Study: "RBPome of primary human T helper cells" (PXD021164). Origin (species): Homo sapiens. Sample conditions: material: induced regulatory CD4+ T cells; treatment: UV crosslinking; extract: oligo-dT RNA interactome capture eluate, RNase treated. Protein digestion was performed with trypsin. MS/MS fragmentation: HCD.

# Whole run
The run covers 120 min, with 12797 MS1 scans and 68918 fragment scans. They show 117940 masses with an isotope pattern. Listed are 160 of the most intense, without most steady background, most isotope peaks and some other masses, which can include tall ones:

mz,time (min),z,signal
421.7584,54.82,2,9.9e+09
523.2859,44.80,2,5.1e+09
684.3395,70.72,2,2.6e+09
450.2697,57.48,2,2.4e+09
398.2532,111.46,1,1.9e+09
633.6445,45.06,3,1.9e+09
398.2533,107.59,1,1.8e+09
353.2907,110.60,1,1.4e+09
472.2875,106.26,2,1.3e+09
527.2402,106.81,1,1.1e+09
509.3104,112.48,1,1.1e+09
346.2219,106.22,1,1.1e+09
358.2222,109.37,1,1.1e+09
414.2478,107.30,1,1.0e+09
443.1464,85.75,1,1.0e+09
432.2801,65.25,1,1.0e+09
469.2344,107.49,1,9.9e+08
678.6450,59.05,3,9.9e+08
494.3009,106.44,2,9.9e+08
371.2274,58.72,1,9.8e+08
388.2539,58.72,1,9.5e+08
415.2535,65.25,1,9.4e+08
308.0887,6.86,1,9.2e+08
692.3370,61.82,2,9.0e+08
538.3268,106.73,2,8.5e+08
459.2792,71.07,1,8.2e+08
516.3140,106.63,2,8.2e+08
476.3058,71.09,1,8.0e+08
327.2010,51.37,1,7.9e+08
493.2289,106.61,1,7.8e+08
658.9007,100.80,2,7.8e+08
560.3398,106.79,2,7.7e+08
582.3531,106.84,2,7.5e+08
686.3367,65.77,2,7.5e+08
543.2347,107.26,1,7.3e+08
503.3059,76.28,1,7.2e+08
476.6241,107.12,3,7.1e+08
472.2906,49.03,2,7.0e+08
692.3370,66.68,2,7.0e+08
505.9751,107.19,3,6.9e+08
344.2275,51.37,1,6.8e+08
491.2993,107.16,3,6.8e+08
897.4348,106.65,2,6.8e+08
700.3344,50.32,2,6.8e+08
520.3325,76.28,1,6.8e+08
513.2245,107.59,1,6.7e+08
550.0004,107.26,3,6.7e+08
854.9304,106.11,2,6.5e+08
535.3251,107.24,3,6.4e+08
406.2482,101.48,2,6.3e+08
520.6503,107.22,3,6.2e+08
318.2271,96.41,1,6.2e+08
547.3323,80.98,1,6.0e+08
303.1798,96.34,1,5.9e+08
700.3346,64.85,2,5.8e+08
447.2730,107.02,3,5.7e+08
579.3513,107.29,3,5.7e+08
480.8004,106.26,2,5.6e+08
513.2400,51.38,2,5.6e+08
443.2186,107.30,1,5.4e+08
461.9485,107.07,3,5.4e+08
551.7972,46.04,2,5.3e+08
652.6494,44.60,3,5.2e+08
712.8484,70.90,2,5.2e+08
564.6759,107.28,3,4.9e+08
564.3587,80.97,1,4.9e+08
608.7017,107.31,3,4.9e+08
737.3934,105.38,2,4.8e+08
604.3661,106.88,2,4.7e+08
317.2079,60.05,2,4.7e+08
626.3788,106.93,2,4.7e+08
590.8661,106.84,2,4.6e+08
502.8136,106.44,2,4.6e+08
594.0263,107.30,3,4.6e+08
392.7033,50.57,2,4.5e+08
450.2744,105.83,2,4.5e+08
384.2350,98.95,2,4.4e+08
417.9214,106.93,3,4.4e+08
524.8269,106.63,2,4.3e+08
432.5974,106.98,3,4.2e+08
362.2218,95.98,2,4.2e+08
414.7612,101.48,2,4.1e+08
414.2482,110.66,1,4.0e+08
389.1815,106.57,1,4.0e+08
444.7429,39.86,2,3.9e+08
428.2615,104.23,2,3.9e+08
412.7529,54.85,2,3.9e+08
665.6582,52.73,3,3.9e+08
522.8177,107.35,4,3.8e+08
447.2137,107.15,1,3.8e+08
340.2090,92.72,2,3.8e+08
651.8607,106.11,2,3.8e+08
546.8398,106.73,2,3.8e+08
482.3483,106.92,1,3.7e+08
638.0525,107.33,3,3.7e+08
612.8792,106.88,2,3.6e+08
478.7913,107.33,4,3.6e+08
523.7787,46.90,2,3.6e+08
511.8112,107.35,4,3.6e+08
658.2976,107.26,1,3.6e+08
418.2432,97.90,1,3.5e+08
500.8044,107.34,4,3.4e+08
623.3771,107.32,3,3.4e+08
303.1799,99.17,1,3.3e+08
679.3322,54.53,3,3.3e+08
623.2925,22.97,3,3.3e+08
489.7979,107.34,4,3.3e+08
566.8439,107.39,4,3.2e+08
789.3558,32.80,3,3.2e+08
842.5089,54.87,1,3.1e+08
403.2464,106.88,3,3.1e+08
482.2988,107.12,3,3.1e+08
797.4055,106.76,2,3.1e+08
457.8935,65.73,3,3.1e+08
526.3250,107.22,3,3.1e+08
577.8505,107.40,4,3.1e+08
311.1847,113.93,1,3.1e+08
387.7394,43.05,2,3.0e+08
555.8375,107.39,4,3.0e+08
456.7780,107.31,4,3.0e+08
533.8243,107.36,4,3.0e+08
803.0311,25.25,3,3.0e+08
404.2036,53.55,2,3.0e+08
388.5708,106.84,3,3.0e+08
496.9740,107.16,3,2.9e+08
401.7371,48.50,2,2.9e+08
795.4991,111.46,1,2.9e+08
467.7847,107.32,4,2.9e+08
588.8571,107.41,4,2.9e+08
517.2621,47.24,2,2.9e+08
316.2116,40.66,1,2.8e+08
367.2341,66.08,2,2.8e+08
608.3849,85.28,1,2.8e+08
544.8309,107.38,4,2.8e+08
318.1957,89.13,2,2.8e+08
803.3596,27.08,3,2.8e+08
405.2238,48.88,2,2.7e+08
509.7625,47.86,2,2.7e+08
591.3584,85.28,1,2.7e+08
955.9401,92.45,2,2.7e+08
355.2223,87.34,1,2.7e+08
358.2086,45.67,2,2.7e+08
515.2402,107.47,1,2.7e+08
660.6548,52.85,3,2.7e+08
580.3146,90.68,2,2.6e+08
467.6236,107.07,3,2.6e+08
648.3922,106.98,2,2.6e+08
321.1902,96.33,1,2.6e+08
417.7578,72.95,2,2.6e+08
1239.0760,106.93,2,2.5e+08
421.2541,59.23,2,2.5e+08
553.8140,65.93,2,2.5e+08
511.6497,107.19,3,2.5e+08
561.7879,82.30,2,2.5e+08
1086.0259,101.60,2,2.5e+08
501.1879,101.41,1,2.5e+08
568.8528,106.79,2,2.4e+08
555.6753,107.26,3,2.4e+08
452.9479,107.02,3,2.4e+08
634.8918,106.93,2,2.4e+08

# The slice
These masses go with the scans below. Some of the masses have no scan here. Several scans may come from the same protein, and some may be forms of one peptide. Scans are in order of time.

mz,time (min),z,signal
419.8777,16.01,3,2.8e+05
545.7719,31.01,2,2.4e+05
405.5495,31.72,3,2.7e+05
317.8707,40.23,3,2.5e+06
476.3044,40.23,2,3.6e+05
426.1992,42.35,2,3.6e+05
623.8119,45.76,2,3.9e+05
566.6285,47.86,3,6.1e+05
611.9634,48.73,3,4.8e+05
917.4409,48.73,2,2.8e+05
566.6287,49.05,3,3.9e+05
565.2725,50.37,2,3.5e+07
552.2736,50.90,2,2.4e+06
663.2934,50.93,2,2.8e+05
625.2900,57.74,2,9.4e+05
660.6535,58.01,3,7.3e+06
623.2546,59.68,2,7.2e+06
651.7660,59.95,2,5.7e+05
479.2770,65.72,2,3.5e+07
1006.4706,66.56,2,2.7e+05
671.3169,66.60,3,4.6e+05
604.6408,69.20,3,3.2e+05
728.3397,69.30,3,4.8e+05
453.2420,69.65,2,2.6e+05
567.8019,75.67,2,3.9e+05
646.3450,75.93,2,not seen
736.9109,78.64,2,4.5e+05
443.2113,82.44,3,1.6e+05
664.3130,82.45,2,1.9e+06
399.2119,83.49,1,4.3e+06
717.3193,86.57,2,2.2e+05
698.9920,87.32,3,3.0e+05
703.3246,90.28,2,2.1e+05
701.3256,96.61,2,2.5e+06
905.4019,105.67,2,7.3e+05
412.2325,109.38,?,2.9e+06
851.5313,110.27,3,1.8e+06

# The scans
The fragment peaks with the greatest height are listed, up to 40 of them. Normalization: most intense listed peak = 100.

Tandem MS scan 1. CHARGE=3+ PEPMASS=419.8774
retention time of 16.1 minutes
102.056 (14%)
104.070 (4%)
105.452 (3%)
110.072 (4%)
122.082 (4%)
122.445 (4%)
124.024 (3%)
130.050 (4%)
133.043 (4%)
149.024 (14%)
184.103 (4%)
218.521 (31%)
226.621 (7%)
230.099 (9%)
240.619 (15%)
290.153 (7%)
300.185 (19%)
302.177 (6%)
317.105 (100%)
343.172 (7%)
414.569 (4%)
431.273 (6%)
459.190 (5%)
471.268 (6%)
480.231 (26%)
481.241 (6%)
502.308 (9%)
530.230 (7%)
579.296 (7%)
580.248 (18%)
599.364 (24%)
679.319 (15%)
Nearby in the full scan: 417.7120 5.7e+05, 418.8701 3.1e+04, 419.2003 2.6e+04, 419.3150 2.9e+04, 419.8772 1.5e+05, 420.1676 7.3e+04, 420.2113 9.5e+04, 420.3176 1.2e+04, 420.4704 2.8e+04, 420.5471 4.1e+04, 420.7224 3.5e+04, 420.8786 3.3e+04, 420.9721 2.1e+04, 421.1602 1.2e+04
Interpreted peaks: 102.06: immonium E, 110.07: immonium H, 133.04: immonium C(cam), 240.62: b4++, 290.15: b5++, 343.17: b3, 480.23: b4, 579.30: b5, 580.25: y5, 679.32: y6
Leading candidate: RGEHVVC(+57.02)GSTR (prob. 90%)
From: Terminal uridylyltransferase 7 (TUT7, Q5VYS8)

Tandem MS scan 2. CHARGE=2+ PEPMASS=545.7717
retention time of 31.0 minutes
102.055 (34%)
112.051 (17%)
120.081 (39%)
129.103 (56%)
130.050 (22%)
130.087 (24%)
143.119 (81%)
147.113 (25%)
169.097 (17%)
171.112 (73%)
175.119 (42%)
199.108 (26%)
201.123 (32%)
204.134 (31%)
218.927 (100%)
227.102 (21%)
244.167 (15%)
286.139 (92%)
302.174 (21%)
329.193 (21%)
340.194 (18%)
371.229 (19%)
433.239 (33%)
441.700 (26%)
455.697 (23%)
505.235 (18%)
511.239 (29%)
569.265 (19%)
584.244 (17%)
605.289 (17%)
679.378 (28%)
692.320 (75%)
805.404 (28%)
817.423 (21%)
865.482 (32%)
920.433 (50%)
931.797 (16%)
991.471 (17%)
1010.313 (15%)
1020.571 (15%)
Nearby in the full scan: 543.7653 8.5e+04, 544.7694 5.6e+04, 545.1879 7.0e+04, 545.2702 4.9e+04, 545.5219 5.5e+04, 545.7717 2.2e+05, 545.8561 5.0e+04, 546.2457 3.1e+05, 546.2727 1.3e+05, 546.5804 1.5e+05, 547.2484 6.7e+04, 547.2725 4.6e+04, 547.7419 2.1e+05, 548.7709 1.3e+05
Interpreted peaks: 129.10: y1-H2O, 130.09: y1-NH3, 143.12: a2, 147.11: y1, 171.11: b2, 286.14: b3, 605.29: y5, 692.32: y6, 805.40: y7, 920.43: y8, 991.47: y9
Leading candidate: VADISGD(+57.02)TQK (prob. 35%)
From: Staphylococcal nuclease domain-containing protein 1 (SND1, Q7KZF4), if the peptide is right

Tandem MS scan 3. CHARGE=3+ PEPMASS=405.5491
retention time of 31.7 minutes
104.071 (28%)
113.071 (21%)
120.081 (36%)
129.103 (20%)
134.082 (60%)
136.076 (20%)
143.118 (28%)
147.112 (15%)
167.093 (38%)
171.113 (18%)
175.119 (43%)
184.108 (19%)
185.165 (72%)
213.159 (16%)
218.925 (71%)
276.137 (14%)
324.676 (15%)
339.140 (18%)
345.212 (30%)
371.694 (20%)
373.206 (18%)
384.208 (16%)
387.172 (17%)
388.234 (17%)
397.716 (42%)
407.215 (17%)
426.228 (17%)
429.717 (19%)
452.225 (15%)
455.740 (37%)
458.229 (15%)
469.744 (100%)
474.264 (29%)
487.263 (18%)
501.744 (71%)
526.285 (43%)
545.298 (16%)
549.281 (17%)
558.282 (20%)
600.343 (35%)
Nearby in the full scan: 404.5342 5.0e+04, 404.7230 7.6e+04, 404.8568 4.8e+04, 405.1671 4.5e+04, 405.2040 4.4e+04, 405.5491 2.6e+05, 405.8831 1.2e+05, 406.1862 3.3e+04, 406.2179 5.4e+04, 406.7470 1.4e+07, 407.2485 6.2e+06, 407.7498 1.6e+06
Interpreted peaks: 175.12: y1, 185.17: a2, 213.16: b2, 276.14: y4++, 339.14: internal-SGH(+57.02), 397.72: y6-CH4SO++, 426.23: y7-CH4SO++, 429.72: y6++, 452.23: internal-LSGH(+57.02), 458.23: y7++, 469.74: y8-CH4SO++, 487.26: y4-CH4SO, 501.74: y8++, 526.29: y9-CH4SO++, 549.28: y9-H2O++, 558.28: y9++, 600.34: y5-CH4SO
Leading candidate: VLSGH(+57.02)LM(+15.99)QTR (prob. 70%)
From: Zinc finger CCCH domain-containing protein 14 (ZC3H14, Q6PJT7), if the peptide is right

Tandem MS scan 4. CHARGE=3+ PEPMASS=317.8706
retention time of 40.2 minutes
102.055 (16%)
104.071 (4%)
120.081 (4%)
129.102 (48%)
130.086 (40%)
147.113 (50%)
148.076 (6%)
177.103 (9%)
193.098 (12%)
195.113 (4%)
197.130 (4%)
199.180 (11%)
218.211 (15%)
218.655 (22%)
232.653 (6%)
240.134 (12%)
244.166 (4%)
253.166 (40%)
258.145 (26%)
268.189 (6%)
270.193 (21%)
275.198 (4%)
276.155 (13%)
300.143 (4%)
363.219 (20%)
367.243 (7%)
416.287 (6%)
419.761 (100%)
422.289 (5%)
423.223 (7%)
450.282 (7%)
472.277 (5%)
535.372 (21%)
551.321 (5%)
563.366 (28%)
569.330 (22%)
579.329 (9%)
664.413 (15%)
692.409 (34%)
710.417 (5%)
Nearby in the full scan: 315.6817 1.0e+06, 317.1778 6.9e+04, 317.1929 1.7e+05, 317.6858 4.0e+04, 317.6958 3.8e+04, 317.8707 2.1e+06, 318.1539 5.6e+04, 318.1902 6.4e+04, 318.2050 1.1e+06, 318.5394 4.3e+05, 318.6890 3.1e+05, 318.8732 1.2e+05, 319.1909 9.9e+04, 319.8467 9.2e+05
Interpreted peaks: 102.06: immonium E, 129.10: y1-H2O, 130.09: y1-NH3, 147.11: y1, 195.11: internal-PP, 197.13: internal-PV, 199.18: a2, 258.15: y2-H2O, 270.19: internal-LR, 276.16: y2, 363.22: y6++, 367.24: internal-LRP, 419.76: y7++, 423.22: internal-PPVE, 450.28: internal-RPPV, 472.28: y4, 551.32: y5-H2O, 569.33: y5
Leading candidate: ILRPPVEK (prob. 99%)
From: Terminal uridylyltransferase 7 (TUT7, Q5VYS8)

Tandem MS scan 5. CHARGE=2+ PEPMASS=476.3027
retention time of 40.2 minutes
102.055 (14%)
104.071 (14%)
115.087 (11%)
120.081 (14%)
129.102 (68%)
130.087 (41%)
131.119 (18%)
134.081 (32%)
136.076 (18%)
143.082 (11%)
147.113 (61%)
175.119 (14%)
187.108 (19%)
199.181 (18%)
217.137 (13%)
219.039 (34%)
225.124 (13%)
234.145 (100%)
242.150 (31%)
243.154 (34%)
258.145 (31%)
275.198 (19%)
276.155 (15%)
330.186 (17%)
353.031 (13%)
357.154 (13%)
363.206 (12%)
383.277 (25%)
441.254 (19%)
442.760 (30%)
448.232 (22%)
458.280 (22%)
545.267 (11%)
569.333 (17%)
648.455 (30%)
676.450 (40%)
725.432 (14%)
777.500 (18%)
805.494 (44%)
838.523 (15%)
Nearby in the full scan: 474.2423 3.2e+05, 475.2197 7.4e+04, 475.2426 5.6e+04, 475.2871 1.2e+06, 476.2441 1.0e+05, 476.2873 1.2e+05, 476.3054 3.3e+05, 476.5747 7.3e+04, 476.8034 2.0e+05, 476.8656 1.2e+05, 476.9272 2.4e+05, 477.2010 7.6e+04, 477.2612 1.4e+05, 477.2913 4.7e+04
Same neutral mass as scan 4, in a different charge state and at about the same time. The peaks in common include scan 4's y1, y2 and y5.
Interpreted peaks: 102.06: immonium E, 129.10: y1-H2O, 130.09: y1-NH3, 147.11: y1, 199.18: a2, 258.15: y2-H2O, 276.16: y2, 383.28: b3, 569.33: y5, 648.46: a6, 676.45: b6, 725.43: y6, 777.50: a7, 805.49: b7, 838.52: y7
Leading candidate: ILRPPVEK (prob. 99%)
From: Terminal uridylyltransferase 7 (TUT7, Q5VYS8)

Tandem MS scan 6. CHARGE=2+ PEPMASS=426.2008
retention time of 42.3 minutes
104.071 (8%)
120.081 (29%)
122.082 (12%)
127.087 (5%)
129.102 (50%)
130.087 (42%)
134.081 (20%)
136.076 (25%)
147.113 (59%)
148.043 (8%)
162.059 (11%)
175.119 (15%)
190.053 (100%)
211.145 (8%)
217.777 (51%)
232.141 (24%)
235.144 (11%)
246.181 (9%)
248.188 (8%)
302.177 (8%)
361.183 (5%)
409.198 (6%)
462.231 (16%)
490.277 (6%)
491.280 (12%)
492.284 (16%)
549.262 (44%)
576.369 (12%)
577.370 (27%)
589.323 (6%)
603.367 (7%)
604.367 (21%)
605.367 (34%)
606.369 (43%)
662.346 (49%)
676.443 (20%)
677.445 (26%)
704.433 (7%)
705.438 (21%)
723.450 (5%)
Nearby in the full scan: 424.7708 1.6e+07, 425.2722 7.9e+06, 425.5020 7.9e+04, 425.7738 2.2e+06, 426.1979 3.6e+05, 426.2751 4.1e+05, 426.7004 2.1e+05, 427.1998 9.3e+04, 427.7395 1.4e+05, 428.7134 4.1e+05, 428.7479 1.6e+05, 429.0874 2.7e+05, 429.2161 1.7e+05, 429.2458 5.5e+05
Interpreted peaks: 162.06: a1, 175.12: y1, 190.05: b1, 232.14: y2, 361.18: y3, 462.23: y4, 549.26: y5, 662.35: y6
Leading candidate: (+42.01)-M(+15.99)LSTEGR (prob. 99%)
From: Heterogeneous nuclear ribonucleoprotein H2 (HNRNPH2, P55795)

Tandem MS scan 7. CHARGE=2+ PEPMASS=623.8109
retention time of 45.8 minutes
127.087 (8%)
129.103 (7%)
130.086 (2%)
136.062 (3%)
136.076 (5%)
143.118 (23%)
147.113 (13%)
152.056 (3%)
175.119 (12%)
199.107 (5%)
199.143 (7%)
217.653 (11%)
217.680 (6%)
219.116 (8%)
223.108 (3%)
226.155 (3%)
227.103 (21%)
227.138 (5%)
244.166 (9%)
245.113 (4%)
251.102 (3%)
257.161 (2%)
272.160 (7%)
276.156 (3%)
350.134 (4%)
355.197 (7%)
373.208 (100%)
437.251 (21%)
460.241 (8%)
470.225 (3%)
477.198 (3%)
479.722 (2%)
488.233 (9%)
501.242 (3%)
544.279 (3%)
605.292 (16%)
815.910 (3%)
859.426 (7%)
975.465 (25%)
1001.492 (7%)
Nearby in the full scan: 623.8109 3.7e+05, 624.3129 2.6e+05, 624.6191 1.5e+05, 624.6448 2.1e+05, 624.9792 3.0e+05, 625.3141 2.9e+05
Interpreted peaks: 136.08: immonium Y, 143.12: a1, 175.12: y1, 244.17: a2, 272.16: b2, 479.72: y9-NH3++, 488.23: y9++, 544.28: y5, 975.47: b9
Leading candidate: (+57.02)-ITPGNYGNTPR (prob. 40%)
From: Terminal uridylyltransferase 7 (TUT7, Q5VYS8), if the peptide is right

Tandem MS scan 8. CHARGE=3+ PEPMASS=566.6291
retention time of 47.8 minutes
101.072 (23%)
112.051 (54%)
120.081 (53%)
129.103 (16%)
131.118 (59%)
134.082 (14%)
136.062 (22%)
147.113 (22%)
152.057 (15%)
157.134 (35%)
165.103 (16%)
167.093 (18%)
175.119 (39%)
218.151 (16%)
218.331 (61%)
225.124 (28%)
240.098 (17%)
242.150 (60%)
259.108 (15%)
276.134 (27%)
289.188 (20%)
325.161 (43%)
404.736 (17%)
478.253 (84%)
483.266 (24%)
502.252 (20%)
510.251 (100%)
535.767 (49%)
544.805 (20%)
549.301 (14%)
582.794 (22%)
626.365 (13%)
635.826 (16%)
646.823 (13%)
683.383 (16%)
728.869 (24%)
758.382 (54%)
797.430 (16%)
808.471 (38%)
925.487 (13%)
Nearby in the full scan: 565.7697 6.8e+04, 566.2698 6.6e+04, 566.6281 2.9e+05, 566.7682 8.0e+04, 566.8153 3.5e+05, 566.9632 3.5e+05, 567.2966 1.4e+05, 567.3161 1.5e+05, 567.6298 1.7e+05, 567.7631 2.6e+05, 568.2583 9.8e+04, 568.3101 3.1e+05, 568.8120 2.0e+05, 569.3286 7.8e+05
Interpreted peaks: 101.07: immonium Q, 120.08: immonium F, 129.10: y1-H2O, 147.11: y1, 218.15: y2, 225.12: b2-NH3, 242.15: b2, 289.19: y3, 483.27: y4, 582.79: y10-NH3++, 646.82: y11-NH3++, 683.38: y6, 728.87: y12++, 797.43: y7, 925.49: y8
Leading candidate: LQFQQQQNSIH(+57.02)AAK (prob. 90%)
From: Zinc finger CCCH domain-containing protein 14 (ZC3H14, Q6PJT7)

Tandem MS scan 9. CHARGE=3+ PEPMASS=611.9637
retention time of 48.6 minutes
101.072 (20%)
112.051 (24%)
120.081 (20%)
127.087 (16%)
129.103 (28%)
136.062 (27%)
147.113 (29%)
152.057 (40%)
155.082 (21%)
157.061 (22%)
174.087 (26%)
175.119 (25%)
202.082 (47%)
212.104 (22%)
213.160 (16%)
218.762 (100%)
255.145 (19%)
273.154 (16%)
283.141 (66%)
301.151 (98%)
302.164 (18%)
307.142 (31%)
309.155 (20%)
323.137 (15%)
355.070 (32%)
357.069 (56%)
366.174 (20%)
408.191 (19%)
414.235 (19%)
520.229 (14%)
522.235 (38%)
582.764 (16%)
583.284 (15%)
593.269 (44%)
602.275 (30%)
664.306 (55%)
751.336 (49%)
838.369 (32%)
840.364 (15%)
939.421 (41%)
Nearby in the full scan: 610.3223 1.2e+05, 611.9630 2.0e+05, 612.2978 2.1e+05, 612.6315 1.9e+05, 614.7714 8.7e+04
Interpreted peaks: 101.07: immonium Q, 127.09: internal-GP-CO, 129.10: y1-H2O, 147.11: y1, 155.08: internal-GP, 174.09: a2, 202.08: b2, 212.10: internal-GPG, 213.16: internal-VL, 273.15: a3, 283.14: b3-H2O, 301.15: b3, 307.14: y2, 408.19: y3, 414.24: b4, 522.24: y4, 582.76: y12++, 593.27: y5, 602.28: y13-H2O++, 664.31: y6, 751.34: y7, 838.37: y8, 939.42: y9
Leading candidate: NSVLAQGPGATSSAANTC(+57.02)K (prob. 99%)
From: Terminal uridylyltransferase 7 (TUT7, Q5VYS8)

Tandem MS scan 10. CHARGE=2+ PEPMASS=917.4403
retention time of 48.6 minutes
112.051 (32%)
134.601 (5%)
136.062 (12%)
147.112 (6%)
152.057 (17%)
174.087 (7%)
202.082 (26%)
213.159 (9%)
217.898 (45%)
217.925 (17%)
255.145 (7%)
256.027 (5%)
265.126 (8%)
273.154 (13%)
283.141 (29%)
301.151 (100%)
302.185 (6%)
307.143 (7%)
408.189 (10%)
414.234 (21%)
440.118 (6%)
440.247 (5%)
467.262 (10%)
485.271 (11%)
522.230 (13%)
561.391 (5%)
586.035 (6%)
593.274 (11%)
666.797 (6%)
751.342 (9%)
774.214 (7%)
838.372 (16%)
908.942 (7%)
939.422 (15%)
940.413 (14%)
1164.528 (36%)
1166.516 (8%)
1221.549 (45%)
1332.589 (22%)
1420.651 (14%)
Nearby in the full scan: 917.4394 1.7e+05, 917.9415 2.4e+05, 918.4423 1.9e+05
Same neutral mass as scan 9, in a different charge state and at about the same time. Shared peaks include scan 9's y1, y2, y3, y4, y5, y7, y8 and y9.
Interpreted peaks: 147.11: y1, 174.09: a2, 202.08: b2, 213.16: internal-VL, 273.15: a3, 283.14: b3-H2O, 301.15: b3, 307.14: y2, 408.19: y3, 414.23: b4, 467.26: b5-H2O, 485.27: b5, 522.23: y4, 593.27: y5, 666.80: y14-NH3++, 751.34: y7, 838.37: y8, 908.94: precursor-NH3++, 939.42: y9, 1164.53: y12, 1221.55: y13, 1332.59: y14-NH3, 1420.65: y15
Leading candidate: NSVLAQGPGATSSAANTC(+57.02)K (prob. 99%)
From: Terminal uridylyltransferase 7 (TUT7, Q5VYS8)

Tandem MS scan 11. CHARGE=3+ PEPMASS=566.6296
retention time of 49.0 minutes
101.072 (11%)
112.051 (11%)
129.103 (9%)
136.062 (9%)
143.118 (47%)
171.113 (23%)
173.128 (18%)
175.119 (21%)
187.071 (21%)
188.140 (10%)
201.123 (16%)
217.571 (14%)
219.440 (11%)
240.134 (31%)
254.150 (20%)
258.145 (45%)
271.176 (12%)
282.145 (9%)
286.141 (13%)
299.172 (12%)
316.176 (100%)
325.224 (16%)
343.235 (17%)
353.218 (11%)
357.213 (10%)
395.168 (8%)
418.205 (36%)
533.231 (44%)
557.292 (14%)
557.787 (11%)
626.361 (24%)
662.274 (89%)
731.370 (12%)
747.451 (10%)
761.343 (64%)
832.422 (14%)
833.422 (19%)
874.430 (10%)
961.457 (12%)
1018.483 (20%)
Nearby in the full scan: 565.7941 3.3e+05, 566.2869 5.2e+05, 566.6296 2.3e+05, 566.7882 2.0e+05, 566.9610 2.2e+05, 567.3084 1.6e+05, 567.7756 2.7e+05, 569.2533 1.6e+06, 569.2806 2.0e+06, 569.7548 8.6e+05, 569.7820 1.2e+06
Interpreted peaks: 101.07: immonium Q, 129.10: y1-H2O, 143.12: a1, 171.11: b1, 201.12: y2-NH3, 271.18: a2, 282.15: b2-NH3, 299.17: b2, 626.36: y6
Leading candidate: (+57.02)-LQFQQQQNSIHAAK (prob. 40%)
From: Zinc finger CCCH domain-containing protein 14 (ZC3H14, Q6PJT7), if the peptide is right

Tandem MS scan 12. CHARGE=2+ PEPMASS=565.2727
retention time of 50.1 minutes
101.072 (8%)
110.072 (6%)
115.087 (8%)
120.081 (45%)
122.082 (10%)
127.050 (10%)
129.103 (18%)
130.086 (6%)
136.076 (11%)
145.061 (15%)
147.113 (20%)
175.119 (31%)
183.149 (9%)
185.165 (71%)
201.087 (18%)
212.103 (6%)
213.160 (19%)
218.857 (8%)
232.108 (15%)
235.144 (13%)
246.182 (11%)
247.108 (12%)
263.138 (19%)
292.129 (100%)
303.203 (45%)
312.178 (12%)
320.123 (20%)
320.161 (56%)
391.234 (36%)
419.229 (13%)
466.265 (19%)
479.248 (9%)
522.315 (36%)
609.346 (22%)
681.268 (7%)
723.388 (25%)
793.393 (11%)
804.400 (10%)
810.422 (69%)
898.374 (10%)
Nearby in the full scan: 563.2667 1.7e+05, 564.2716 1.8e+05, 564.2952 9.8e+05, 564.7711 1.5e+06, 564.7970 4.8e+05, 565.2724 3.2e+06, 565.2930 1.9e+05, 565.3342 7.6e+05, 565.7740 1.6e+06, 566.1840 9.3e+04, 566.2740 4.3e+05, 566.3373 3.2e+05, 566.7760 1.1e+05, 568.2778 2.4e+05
Interpreted peaks: none made
Leading candidate: not identified

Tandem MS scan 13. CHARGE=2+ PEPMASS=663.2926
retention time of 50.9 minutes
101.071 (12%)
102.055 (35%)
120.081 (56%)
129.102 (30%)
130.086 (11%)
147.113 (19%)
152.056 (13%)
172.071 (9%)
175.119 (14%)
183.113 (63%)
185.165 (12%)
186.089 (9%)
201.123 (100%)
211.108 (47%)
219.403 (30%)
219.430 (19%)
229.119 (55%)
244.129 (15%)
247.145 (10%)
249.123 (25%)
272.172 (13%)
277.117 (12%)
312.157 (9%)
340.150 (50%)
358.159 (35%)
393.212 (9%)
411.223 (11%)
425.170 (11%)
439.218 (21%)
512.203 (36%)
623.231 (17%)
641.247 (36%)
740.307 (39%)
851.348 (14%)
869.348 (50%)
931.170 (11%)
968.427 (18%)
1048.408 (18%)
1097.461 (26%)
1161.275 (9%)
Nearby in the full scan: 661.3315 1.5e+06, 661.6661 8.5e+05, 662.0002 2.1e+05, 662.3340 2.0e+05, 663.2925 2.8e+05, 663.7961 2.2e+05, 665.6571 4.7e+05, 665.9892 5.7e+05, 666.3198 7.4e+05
Interpreted peaks: 102.06: a1, 129.10: y1-H2O, 130.09: y1-NH3, 147.11: y1, 201.12: a2, 211.11: b2-H2O, 229.12: b2, 244.13: y2-H2O, 340.15: b3-H2O, 358.16: b3, 425.17: y3, 439.22: b4-H2O, 512.20: y4, 623.23: y5-H2O, 641.25: y5, 740.31: y6, 851.35: y7-H2O, 869.35: y7, 968.43: y8, 1097.46: y9
Leading candidate: EVEVEVESM(+31.99)DK (prob. 90%)
From: Staphylococcal nuclease domain-containing protein 1 (SND1, Q7KZF4)

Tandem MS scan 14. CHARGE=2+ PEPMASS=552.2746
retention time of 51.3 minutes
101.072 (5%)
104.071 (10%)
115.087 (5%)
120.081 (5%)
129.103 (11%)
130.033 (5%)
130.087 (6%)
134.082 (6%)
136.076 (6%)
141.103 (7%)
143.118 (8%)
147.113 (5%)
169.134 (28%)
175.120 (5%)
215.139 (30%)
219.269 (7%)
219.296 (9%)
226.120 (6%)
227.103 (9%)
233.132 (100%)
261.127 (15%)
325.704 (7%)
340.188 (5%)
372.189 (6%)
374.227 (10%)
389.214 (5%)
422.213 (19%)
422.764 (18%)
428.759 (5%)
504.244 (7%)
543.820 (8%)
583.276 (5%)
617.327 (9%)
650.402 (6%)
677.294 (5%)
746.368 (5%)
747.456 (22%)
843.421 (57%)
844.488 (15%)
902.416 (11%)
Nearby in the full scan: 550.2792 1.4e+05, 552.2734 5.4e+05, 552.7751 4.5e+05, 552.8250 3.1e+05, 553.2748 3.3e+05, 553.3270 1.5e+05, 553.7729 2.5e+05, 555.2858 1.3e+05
Interpreted peaks: 101.07: immonium Q, 129.10: y1-H2O, 130.09: y1-NH3, 147.11: y1, 227.10: internal-PE, 233.13: a2, 261.13: b2, 340.19: internal-LPE, 372.19: y3-NH3, 389.21: y3, 422.21: y7++, 504.24: y4, 583.28: internal-PEIDQ, 617.33: y5, 746.37: y6, 843.42: y7
Leading candidate: M(+15.99)LPEIDQNK (prob. 99%)
From: Eukaryotic translation initiation factor 4 gamma 2 (EIF4G2, P78344)

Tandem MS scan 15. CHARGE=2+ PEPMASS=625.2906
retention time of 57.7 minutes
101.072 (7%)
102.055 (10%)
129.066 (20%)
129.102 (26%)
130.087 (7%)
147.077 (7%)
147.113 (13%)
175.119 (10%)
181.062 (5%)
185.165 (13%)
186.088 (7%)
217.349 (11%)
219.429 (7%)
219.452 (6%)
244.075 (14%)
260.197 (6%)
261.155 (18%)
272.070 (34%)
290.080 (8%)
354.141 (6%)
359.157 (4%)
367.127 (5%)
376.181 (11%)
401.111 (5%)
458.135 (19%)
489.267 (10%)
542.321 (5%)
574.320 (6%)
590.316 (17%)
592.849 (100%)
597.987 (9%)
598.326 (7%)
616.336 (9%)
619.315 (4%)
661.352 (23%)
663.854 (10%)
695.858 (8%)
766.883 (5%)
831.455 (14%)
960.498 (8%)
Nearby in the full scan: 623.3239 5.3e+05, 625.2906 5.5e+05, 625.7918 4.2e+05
Interpreted peaks: 102.06: a1, 129.10: y1-H2O, 130.09: y1-NH3, 147.11: y1, 261.16: y2, 272.07: b2-H2O, 290.08: b2, 359.16: y3-NH3, 376.18: y3, 401.11: b3-H2O, 458.14: b4-H2O, 489.27: y4, 590.32: y5, 661.35: y6, 831.46: y8, 960.50: y9
Leading candidate: EC(+57.02)EGLATLDNK (prob. 99%)
From: Terminal uridylyltransferase 7 (TUT7, Q5VYS8)

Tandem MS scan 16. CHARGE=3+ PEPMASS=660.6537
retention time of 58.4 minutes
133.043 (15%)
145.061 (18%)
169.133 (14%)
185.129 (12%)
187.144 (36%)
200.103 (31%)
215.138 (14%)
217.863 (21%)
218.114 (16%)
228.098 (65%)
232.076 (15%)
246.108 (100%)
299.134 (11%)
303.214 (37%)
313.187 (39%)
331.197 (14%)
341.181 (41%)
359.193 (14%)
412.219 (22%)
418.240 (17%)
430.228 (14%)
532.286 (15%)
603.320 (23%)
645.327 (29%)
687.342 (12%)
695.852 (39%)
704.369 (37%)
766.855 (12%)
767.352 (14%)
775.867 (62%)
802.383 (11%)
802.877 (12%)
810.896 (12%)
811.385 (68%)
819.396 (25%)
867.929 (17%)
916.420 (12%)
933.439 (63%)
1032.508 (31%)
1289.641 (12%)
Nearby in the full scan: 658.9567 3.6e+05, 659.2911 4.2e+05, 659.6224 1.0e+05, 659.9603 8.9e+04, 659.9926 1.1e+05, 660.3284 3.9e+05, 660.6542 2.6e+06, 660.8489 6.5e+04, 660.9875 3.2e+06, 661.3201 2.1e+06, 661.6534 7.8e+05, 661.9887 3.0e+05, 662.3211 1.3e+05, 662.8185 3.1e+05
Interpreted peaks: none made
Leading candidate: unassigned

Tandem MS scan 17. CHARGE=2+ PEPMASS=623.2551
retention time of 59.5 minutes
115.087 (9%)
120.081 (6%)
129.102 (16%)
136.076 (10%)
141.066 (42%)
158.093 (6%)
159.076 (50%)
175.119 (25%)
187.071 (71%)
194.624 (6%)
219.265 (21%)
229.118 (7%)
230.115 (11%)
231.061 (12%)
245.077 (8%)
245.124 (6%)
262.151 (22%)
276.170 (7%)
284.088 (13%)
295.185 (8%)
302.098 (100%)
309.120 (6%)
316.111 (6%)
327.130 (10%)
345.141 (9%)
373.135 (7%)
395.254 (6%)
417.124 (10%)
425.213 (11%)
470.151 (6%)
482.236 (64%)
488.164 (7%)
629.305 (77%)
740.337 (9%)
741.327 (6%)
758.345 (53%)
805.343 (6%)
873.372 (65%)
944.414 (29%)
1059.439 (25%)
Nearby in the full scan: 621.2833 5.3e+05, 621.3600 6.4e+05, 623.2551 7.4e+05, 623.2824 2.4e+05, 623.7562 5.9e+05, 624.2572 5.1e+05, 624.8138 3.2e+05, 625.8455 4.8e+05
Interpreted peaks: 120.08: immonium F, 136.08: immonium Y, 158.09: y1-NH3, 159.08: a2, 175.12: y1, 187.07: b2, 231.06: internal-DD, 245.08: internal-DE, 245.12: y2-NH3, 262.15: y2, 284.09: b3-H2O, 302.10: b3, 316.11: internal-ADE, 345.14: a4, 373.14: b4, 417.12: internal-DDAD, 425.21: y3, 470.15: b5-H2O, 482.24: y4, 488.16: b5, 629.31: y5, 740.34: y6-H2O, 741.33: y6-NH3, 758.35: y6, 873.37: y7, 944.41: y8, 1059.44: y9
Leading candidate: ADDADEFGYSR (prob. 99%)
From: Staphylococcal nuclease domain-containing protein 1 (SND1, Q7KZF4)

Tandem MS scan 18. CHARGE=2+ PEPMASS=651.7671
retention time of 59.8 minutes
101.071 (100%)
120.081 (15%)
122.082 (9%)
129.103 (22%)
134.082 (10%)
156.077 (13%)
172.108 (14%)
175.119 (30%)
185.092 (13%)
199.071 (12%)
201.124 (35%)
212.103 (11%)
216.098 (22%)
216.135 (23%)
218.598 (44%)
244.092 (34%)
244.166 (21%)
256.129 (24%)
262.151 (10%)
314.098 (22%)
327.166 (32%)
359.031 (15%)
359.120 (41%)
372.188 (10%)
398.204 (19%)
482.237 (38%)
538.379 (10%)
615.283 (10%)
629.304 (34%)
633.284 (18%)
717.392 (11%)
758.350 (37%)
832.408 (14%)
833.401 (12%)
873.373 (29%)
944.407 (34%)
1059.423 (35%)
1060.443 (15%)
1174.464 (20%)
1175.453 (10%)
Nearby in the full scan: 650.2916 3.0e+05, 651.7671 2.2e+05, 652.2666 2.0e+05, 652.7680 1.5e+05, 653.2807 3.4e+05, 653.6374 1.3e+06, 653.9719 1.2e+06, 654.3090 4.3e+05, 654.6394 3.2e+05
Compared with scan 17, the neutral mass is about 57.02 Da heavier. Shared peaks include scan 17's y1, y2, y4, y5, y6, y7, y8 and y9. Moved by the same mass: that scan's b2 to 244.09, b3 to 359.12.
Interpreted peaks: 101.07: a1, 120.08: immonium F, 175.12: y1, 216.10: a2, 244.09: b2, 262.15: y2, 359.12: b3, 482.24: y4, 629.30: y5, 758.35: y6, 873.37: y7, 944.41: y8, 1059.42: y9, 1174.46: y10
Leading candidate: (+57.02)-ADDADEFGYSR (prob. 85%)
From: Staphylococcal nuclease domain-containing protein 1 (SND1, Q7KZF4)

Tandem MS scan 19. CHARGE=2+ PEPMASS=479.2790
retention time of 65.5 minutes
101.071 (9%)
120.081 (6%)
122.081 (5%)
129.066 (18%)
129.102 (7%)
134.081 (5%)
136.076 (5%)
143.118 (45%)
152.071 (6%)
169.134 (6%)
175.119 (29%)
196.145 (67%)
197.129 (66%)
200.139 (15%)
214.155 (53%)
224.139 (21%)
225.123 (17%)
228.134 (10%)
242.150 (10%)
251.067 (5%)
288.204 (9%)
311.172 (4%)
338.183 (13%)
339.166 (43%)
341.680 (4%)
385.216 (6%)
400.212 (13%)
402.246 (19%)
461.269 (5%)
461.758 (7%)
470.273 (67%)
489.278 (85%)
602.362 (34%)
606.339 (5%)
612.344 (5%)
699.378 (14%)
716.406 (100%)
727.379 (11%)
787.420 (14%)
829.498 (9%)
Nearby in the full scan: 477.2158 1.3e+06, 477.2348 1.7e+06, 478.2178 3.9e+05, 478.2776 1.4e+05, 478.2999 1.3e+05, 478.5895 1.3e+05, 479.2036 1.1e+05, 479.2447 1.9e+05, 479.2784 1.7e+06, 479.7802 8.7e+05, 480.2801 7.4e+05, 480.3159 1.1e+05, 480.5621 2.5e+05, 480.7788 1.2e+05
Interpreted peaks: 101.07: a1, 175.12: y1, 200.14: internal-IN-CO, 214.16: a2, 224.14: b2-H2O, 225.12: b2-NH3, 228.13: internal-IN, 242.15: b2, 288.20: y2, 338.18: b3-H2O, 339.17: b3-NH3, 385.22: y3-NH3, 402.25: y3, 470.27: precursor-H2O++, 489.28: y4, 602.36: y5, 699.38: y6-NH3, 716.41: y6, 829.50: y7
Leading candidate: QINLSNIR (prob. 99%)
From: Staphylococcal nuclease domain-containing protein 1 (SND1, Q7KZF4)

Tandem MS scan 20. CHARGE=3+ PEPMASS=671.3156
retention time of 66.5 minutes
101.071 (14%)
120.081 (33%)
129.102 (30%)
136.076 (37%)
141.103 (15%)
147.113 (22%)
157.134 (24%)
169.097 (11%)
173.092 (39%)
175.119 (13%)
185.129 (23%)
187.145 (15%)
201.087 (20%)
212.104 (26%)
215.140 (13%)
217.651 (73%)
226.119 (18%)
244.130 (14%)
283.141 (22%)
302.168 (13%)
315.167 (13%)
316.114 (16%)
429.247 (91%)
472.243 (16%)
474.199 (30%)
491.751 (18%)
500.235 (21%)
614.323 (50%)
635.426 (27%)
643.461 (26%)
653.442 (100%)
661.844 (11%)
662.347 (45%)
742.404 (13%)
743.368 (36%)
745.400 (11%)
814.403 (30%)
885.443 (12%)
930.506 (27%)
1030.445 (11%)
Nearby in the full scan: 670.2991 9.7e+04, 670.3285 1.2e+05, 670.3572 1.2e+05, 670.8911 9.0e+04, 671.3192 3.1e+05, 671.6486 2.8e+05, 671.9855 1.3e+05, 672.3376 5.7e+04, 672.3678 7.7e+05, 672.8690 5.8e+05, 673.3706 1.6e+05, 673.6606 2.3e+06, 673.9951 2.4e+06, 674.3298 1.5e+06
Interpreted peaks: 101.07: immonium Q, 120.08: immonium F, 129.10: y1-H2O, 147.11: y1, 157.13: a2, 185.13: b2, 226.12: internal-GPA, 283.14: internal-APN, 315.17: y3-NH3, 316.11: internal-AED, 429.25: y4, 472.24: a5, 474.20: internal-PNFD, 491.75: y10++, 500.24: b5, 614.32: y6, 743.37: y7, 814.40: y8, 885.44: y9, 1030.45: b10
Leading candidate: LAEDAPNFDGPAAEGQPGQK (prob. 90%)
From: Eukaryotic translation initiation factor 4 gamma 2 (EIF4G2, P78344)

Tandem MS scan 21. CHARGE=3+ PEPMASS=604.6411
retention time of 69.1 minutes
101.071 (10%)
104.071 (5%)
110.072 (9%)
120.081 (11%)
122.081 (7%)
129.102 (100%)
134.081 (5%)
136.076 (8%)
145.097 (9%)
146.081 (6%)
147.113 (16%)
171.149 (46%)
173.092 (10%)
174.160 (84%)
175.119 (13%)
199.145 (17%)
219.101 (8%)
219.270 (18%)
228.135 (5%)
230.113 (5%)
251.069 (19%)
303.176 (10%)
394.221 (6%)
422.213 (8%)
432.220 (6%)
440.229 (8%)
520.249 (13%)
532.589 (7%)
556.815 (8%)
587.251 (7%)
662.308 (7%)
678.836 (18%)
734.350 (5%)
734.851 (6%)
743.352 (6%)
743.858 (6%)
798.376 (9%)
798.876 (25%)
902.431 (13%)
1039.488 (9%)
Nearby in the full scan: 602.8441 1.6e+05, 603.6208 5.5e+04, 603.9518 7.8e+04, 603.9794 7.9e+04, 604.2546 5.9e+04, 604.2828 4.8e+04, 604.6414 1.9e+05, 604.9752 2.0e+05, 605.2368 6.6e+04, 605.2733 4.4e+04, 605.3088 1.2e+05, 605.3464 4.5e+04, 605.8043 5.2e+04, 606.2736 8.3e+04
Interpreted peaks: 101.07: immonium Q, 110.07: immonium H, 120.08: immonium F, 171.15: a2, 175.12: y1, 199.15: b2, 303.18: y2, 422.21: internal-GLHN, 432.22: y3, 520.25: y8++, 678.84: y11++, 734.35: y12-H2O++, 734.85: y12-H2O++ M+1, 743.35: y12++, 743.86: y12++ M+1, 798.38: y13-H2O++, 798.88: y13-NH3++, 902.43: y7, 1039.49: y8
Leading candidate: VVQEFGLHNENLEQR (prob. 99%)
From: Terminal uridylyltransferase 7 (TUT7, Q5VYS8)

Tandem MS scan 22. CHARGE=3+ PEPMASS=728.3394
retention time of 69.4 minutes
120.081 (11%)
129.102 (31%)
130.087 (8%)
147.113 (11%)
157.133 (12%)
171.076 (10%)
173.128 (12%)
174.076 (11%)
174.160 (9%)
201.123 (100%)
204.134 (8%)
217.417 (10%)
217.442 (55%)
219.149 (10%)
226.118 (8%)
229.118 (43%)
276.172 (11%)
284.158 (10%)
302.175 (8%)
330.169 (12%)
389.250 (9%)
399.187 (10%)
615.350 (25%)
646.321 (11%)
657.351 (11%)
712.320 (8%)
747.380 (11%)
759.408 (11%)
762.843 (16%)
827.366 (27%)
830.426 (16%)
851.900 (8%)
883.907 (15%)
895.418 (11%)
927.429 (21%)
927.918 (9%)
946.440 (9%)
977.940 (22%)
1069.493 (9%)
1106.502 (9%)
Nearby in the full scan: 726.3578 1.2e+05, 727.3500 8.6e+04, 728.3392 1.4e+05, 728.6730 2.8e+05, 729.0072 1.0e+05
Interpreted peaks: 129.10: y1-H2O, 130.09: y1-NH3, 147.11: y1, 201.12: a2, 229.12: b2, 302.18: a3, 330.17: b3, 389.25: y3, 399.19: b4-H2O, 615.35: y5, 712.32: y13++, 759.41: y7, 762.84: y14++, 827.37: y15++, 830.43: y8, 883.91: y16++, 927.43: y17++, 977.94: y18++, 1106.50: y10
Leading candidate: DLTSLETTSEM(+15.99)EAGSPENKK (prob. 99%)
From: Terminal uridylyltransferase 7 (TUT7, Q5VYS8)

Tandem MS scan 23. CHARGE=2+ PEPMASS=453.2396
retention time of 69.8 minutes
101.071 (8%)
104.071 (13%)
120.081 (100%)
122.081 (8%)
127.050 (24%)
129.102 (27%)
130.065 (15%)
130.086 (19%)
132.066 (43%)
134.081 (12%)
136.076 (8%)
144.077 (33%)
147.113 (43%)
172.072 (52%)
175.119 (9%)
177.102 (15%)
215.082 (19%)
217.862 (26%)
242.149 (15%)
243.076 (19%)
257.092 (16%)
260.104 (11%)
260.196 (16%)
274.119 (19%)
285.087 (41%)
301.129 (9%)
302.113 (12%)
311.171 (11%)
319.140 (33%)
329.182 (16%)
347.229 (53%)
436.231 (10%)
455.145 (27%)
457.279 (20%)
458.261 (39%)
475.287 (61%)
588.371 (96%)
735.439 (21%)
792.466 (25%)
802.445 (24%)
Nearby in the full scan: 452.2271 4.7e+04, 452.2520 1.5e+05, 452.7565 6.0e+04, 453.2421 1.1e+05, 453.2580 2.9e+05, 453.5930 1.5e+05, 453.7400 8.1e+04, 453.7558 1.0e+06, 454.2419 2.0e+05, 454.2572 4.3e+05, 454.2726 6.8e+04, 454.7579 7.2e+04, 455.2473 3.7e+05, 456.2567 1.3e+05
Interpreted peaks: none made
Leading candidate: none found

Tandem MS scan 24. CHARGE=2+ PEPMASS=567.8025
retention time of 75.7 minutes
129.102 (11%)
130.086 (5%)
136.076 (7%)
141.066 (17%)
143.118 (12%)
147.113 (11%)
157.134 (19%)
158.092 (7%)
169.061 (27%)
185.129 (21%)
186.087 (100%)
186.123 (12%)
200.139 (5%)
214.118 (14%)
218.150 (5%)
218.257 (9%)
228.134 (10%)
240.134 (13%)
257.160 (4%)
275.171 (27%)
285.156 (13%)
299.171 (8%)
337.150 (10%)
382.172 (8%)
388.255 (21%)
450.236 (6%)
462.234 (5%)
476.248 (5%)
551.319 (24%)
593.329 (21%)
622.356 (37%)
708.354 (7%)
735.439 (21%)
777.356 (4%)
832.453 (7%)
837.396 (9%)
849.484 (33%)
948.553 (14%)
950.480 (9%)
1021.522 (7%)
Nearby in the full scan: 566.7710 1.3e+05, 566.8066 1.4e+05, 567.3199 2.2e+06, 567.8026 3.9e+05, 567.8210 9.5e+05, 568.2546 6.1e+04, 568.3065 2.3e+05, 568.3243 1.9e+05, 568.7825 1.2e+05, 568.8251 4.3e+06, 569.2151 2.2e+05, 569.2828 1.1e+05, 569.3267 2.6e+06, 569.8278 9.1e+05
Interpreted peaks: 129.10: y1-H2O, 130.09: y1-NH3, 136.08: immonium Y, 147.11: y1, 157.13: a2, 185.13: b2, 593.33: y5, 708.35: y6, 837.40: y7, 950.48: y8, 1021.52: y9
Leading candidate: IAIEDPYSVK (prob. 90%)
From: Terminal uridylyltransferase 7 (TUT7, Q5VYS8)

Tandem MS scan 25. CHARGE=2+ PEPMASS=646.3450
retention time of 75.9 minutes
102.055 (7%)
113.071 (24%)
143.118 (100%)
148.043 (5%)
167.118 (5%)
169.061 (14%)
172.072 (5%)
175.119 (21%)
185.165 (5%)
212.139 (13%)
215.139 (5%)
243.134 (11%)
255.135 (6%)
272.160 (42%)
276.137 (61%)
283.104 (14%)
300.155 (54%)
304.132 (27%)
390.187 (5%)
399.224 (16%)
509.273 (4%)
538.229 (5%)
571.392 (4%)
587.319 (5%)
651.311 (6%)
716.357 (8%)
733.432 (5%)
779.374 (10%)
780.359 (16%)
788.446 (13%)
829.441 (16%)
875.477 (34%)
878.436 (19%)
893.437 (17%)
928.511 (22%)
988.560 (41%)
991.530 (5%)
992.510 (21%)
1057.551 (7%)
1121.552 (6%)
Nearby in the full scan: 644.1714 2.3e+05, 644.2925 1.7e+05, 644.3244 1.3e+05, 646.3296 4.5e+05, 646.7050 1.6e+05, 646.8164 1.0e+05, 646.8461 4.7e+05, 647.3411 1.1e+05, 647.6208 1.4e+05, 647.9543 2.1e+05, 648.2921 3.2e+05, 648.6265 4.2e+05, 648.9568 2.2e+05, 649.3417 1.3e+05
Interpreted peaks: 175.12: y1, 276.14: a2, 304.13: b2, 571.39: y5, 788.45: y7, 875.48: y8, 988.56: y9
Leading candidate: (+57.02)-M(+15.99)VLSGC(+57.02)AIIVR (prob. 60%)
From: Staphylococcal nuclease domain-containing protein 1 (SND1, Q7KZF4), if the peptide is right

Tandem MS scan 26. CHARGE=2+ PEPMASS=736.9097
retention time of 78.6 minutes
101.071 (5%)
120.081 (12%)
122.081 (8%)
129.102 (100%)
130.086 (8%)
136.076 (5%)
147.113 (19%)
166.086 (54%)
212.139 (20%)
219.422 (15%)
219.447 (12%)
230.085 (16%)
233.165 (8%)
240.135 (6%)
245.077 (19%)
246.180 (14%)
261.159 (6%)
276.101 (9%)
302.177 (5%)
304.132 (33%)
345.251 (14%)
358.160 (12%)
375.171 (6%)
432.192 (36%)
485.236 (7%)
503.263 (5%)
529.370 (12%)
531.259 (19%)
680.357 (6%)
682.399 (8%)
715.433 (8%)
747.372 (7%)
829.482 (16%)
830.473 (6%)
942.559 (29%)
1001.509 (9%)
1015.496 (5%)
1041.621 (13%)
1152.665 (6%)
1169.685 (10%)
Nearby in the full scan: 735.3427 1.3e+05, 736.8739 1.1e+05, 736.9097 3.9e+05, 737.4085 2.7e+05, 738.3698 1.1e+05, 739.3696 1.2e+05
Interpreted peaks: 101.07: immonium Q, 129.10: a1, 130.09: y1-NH3, 147.11: y1, 240.14: b2-CH4SO, 246.18: y2, 276.10: internal-M(+15.99)Q, 304.13: b2, 345.25: y3, 375.17: internal-M(+15.99)QV, 432.19: b3, 503.26: a4, 529.37: y5, 531.26: b4, 715.43: y7, 829.48: y8, 942.56: y9, 1015.50: b9, 1041.62: y10, 1152.67: y11-NH3, 1169.69: y11
Leading candidate: (+57.02)-VM(+15.99)QVLNADAIVVK (prob. 90%)
From: Staphylococcal nuclease domain-containing protein 1 (SND1, Q7KZF4)

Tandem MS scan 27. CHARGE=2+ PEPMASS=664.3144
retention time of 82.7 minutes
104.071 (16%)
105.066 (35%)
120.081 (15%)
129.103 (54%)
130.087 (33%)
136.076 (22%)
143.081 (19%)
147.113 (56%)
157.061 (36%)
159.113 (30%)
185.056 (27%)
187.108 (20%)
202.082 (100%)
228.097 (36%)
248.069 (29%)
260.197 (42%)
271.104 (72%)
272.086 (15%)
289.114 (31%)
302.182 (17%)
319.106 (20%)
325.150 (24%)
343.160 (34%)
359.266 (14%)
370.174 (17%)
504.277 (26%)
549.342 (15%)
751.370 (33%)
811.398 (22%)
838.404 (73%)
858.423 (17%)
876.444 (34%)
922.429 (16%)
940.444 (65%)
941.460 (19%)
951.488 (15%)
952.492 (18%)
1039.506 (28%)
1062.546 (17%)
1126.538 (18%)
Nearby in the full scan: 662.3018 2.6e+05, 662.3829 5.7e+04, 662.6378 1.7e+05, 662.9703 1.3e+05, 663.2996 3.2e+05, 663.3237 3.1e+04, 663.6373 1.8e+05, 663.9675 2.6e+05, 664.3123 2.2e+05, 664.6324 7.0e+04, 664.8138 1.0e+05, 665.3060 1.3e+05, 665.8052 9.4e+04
Interpreted peaks: 129.10: y1-H2O, 130.09: y1-NH3, 147.11: y1, 159.11: internal-SV-CO, 185.06: b2-NH3, 187.11: internal-SV, 202.08: b2, 260.20: y2, 271.10: b3-H2O, 272.09: b3-NH3, 289.11: b3, 359.27: y3, 370.17: b4-H2O, 549.34: y4, 811.40: y6, 876.44: y7-CH4SO, 922.43: y7-H2O, 940.44: y7, 1039.51: y8, 1062.55: y9-CH4SO, 1126.54: y9
Leading candidate: SNSVEM(+15.99)DW(+3.99)VLK (prob. 90%)
From: Heterogeneous nuclear ribonucleoprotein H2 (HNRNPH2, P55795)

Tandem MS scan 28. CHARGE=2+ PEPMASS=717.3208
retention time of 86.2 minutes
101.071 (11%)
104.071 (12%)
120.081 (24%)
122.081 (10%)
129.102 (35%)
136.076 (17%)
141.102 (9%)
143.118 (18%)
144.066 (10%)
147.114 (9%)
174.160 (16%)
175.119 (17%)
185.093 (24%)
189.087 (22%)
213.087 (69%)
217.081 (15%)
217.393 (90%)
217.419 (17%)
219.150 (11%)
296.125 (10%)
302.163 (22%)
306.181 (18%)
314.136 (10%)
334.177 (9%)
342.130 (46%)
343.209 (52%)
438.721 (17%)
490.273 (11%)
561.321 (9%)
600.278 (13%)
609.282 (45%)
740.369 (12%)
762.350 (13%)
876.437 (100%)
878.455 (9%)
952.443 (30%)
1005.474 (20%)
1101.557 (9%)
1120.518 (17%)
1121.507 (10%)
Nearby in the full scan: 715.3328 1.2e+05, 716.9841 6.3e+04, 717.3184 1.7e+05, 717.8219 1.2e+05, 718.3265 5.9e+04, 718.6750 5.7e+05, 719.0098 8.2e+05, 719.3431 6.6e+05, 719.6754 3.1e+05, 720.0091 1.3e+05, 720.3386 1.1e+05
Interpreted peaks: 120.08: immonium F, 175.12: y1, 185.09: internal-PD-CO, 189.09: a2, 213.09: internal-PD, 217.08: b2, 296.13: b3-H2O, 314.14: b3, 342.13: internal-PDE, 343.21: y3, 438.72: y7++, 490.27: y4, 561.32: y5, 600.28: y10-H2O++, 609.28: y10++, 762.35: y6-NH3, 876.44: y7, 1005.47: y8, 1120.52: y9
Leading candidate: DTPDEPW(+31.99)AFPAR (prob. 90%)
From: Staphylococcal nuclease domain-containing protein 1 (SND1, Q7KZF4)

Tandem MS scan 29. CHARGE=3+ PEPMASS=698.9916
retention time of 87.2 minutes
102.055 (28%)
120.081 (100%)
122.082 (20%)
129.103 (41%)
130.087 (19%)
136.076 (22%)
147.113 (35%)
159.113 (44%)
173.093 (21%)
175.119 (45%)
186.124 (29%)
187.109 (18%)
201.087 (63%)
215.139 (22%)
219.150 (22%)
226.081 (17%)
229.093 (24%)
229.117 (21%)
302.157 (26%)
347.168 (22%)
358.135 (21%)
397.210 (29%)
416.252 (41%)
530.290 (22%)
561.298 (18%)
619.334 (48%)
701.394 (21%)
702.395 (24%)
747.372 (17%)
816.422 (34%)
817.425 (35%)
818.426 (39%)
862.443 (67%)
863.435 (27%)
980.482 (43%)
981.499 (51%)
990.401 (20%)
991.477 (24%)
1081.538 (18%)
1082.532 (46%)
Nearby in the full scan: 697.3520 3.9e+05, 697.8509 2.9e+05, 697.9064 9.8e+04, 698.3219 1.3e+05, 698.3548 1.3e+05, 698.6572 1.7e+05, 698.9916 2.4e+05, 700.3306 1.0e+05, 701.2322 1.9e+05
Interpreted peaks: 102.06: immonium E, 120.08: immonium F, 129.10: y1-H2O, 130.09: y1-NH3, 147.11: y1, 229.09: b2, 358.14: b3, 416.25: y4, 530.29: y5, 862.44: y8, 990.40: b9, 991.48: y9
Leading candidate: NNESESTLDLEGFQNPTAK isolated at M+1 (prob. 90%)
From: Terminal uridylyltransferase 7 (TUT7, Q5VYS8)

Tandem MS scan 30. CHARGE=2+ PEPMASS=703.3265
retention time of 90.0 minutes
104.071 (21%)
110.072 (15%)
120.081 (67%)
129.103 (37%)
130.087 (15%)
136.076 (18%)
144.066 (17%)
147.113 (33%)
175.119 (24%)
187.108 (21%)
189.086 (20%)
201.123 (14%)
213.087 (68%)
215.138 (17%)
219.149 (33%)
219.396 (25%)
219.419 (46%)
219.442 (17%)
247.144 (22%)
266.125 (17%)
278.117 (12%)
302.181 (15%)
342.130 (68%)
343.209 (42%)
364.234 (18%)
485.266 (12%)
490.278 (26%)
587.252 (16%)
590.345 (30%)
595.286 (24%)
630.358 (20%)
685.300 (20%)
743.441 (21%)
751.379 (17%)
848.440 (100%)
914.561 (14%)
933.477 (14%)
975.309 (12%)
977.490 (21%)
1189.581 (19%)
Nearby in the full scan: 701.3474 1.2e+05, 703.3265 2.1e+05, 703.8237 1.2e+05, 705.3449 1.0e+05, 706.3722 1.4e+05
Against scan 28, this peptide measures about 27.99 Da lighter. The peaks in common include scan 28's y1, y3 and y4. Moved by the same mass, divided by the ion's charge: scan 28's y7 to 848.44, y8 to 977.49, y10++ to 595.29.
Interpreted peaks: 120.08: immonium F, 175.12: y1, 189.09: a2, 342.13: internal-PDE, 343.21: y3, 490.28: y4, 595.29: y10++, 848.44: y7, 977.49: y8
Leading candidate: DTPDEPW(+3.99)AFPAR (prob. 85%)
From: Staphylococcal nuclease domain-containing protein 1 (SND1, Q7KZF4)

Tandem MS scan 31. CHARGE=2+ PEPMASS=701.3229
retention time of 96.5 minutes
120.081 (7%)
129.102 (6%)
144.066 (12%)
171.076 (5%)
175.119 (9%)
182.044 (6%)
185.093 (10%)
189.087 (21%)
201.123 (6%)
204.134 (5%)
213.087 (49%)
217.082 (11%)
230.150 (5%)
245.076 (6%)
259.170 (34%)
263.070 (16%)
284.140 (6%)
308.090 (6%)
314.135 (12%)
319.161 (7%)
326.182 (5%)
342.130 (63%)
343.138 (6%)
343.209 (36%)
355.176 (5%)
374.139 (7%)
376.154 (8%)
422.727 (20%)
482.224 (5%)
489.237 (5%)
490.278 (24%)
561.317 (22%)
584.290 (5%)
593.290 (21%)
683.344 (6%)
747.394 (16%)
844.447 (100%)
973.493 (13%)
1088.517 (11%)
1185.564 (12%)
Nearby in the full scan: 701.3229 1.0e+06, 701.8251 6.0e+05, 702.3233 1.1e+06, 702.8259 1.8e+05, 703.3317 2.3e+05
Against scan 30, this peptide measures about 4.01 Da lighter. Recurring here: that scan's y1, y3 and y4. Moved by the same mass, divided by the ion's charge: scan 30's y7 to 844.45, y8 to 973.49, y10++ to 593.29.
Interpreted peaks: 120.08: immonium F, 175.12: y1, 185.09: internal-PD-CO, 189.09: a2, 213.09: internal-PD, 217.08: b2, 245.08: internal-DE, 284.14: internal-PW, 314.14: b3, 326.18: y3-NH3, 342.13: internal-PDE, 343.21: y3, 355.18: internal-PWA, 422.73: y7++, 490.28: y4, 561.32: y5, 593.29: y10++, 747.39: y6, 844.45: y7, 973.49: y8, 1088.52: y9, 1185.56: y10
Leading candidate: DTPDEPWAFPAR (prob. 99%)
From: Staphylococcal nuclease domain-containing protein 1 (SND1, Q7KZF4)

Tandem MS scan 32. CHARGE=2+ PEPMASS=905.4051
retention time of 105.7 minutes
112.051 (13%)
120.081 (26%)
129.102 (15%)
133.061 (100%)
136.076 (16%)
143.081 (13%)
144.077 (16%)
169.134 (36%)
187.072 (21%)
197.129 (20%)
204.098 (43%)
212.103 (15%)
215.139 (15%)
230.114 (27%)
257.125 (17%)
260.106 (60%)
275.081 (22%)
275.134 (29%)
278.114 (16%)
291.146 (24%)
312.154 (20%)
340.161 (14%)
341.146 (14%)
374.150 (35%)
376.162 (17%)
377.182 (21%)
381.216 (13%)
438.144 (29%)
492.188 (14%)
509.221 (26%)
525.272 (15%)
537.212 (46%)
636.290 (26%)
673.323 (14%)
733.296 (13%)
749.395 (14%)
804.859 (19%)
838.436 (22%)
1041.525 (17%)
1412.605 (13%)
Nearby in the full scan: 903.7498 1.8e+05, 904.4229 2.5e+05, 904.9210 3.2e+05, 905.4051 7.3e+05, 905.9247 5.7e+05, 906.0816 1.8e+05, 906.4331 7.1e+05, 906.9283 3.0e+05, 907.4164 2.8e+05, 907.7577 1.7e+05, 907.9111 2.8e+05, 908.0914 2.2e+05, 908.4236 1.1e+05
Interpreted peaks: 120.08: immonium F, 129.10: y1-H2O, 136.08: immonium Y, 381.22: y3, 673.32: y5, 804.86: y13++, 1412.61: y11
Leading candidate: NSPVDQSDFFYEFSK (prob. 90%)
From: Terminal uridylyltransferase 7 (TUT7, Q5VYS8)

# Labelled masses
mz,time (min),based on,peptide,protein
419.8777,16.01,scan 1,RGEHVVC(+57.02)GSTR,TUT7
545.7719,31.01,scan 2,VADISGD(+57.02)TQK (only a guess),"SND1, if the peptide is right"
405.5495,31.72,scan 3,VLSGH(+57.02)LM(+15.99)QTR (uncertain),"ZC3H14, if the peptide is right"
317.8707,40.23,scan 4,ILRPPVEK,TUT7
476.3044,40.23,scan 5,ILRPPVEK,TUT7
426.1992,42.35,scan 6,(+42.01)-M(+15.99)LSTEGR,HNRNPH2
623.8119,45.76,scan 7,(+57.02)-ITPGNYGNTPR (only a guess),"TUT7, if the peptide is right"
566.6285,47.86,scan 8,LQFQQQQNSIH(+57.02)AAK,ZC3H14
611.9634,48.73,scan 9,NSVLAQGPGATSSAANTC(+57.02)K,TUT7
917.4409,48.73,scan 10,NSVLAQGPGATSSAANTC(+57.02)K,TUT7
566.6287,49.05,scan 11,(+57.02)-LQFQQQQNSIHAAK (only a guess),"ZC3H14, if the peptide is right"
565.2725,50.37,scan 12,not assigned,-
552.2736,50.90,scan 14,M(+15.99)LPEIDQNK,EIF4G2
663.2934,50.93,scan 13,EVEVEVESM(+31.99)DK,SND1
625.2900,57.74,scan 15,EC(+57.02)EGLATLDNK,TUT7
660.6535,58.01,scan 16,not assigned,-
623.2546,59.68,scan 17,ADDADEFGYSR,SND1
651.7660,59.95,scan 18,(+57.02)-ADDADEFGYSR,SND1
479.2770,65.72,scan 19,QINLSNIR,SND1
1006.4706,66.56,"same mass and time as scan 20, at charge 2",LAEDAPNFDGPAAEGQPGQK,EIF4G2
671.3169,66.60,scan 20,LAEDAPNFDGPAAEGQPGQK,EIF4G2
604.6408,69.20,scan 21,VVQEFGLHNENLEQR,TUT7
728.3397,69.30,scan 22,DLTSLETTSEM(+15.99)EAGSPENKK,TUT7
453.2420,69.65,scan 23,not assigned,-
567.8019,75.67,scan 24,IAIEDPYSVK,TUT7
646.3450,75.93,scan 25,(+57.02)-M(+15.99)VLSGC(+57.02)AIIVR (uncertain),"SND1, if the peptide is right"
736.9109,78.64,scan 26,(+57.02)-VM(+15.99)QVLNADAIVVK,SND1
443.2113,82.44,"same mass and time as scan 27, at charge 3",SNSVEM(+15.99)DW(+3.99)VLK,HNRNPH2
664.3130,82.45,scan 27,SNSVEM(+15.99)DW(+3.99)VLK,HNRNPH2
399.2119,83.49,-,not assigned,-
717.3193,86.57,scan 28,DTPDEPW(+31.99)AFPAR,SND1
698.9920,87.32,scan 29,NNESESTLDLEGFQNPTAK isolated at M+1,TUT7
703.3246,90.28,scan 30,DTPDEPW(+3.99)AFPAR,SND1
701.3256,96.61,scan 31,DTPDEPWAFPAR,SND1
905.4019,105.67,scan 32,NSPVDQSDFFYEFSK,TUT7
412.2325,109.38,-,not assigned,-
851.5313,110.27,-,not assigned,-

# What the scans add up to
- Scans 1, 4, 5, 9, 10, 15, 21, 22, 24, 29 and 32: 9 peptides of Terminal uridylyltransferase 7 (TUT7, Q5VYS8). These scans cover residues 158-177, 302-316, 593-602, 673-691, 769-809, 938-952 and 1432-1439 of its 1495 residues. Scan 7 may belong here too.
- Scans 6 and 27: 2 peptides of Heterogeneous nuclear ribonucleoprotein H2 (HNRNPH2, P55795). These scans cover residues 2-8 and 88-98 of its 449 residues.
- Scans 13, 17, 18, 19, 26, 28, 30 and 31: 5 peptides of Staphylococcal nuclease domain-containing protein 1 (SND1, Q7KZF4). These scans cover residues 48-55, 72-83, 347-359, 593-603 and 900-910 of its 910 residues. Scans 2 and 25 may belong here too.
- Scans 14 and 20: 2 peptides of Eukaryotic translation initiation factor 4 gamma 2 (EIF4G2, P78344). These scans cover residues 139-158 and 704-712 of its 907 residues.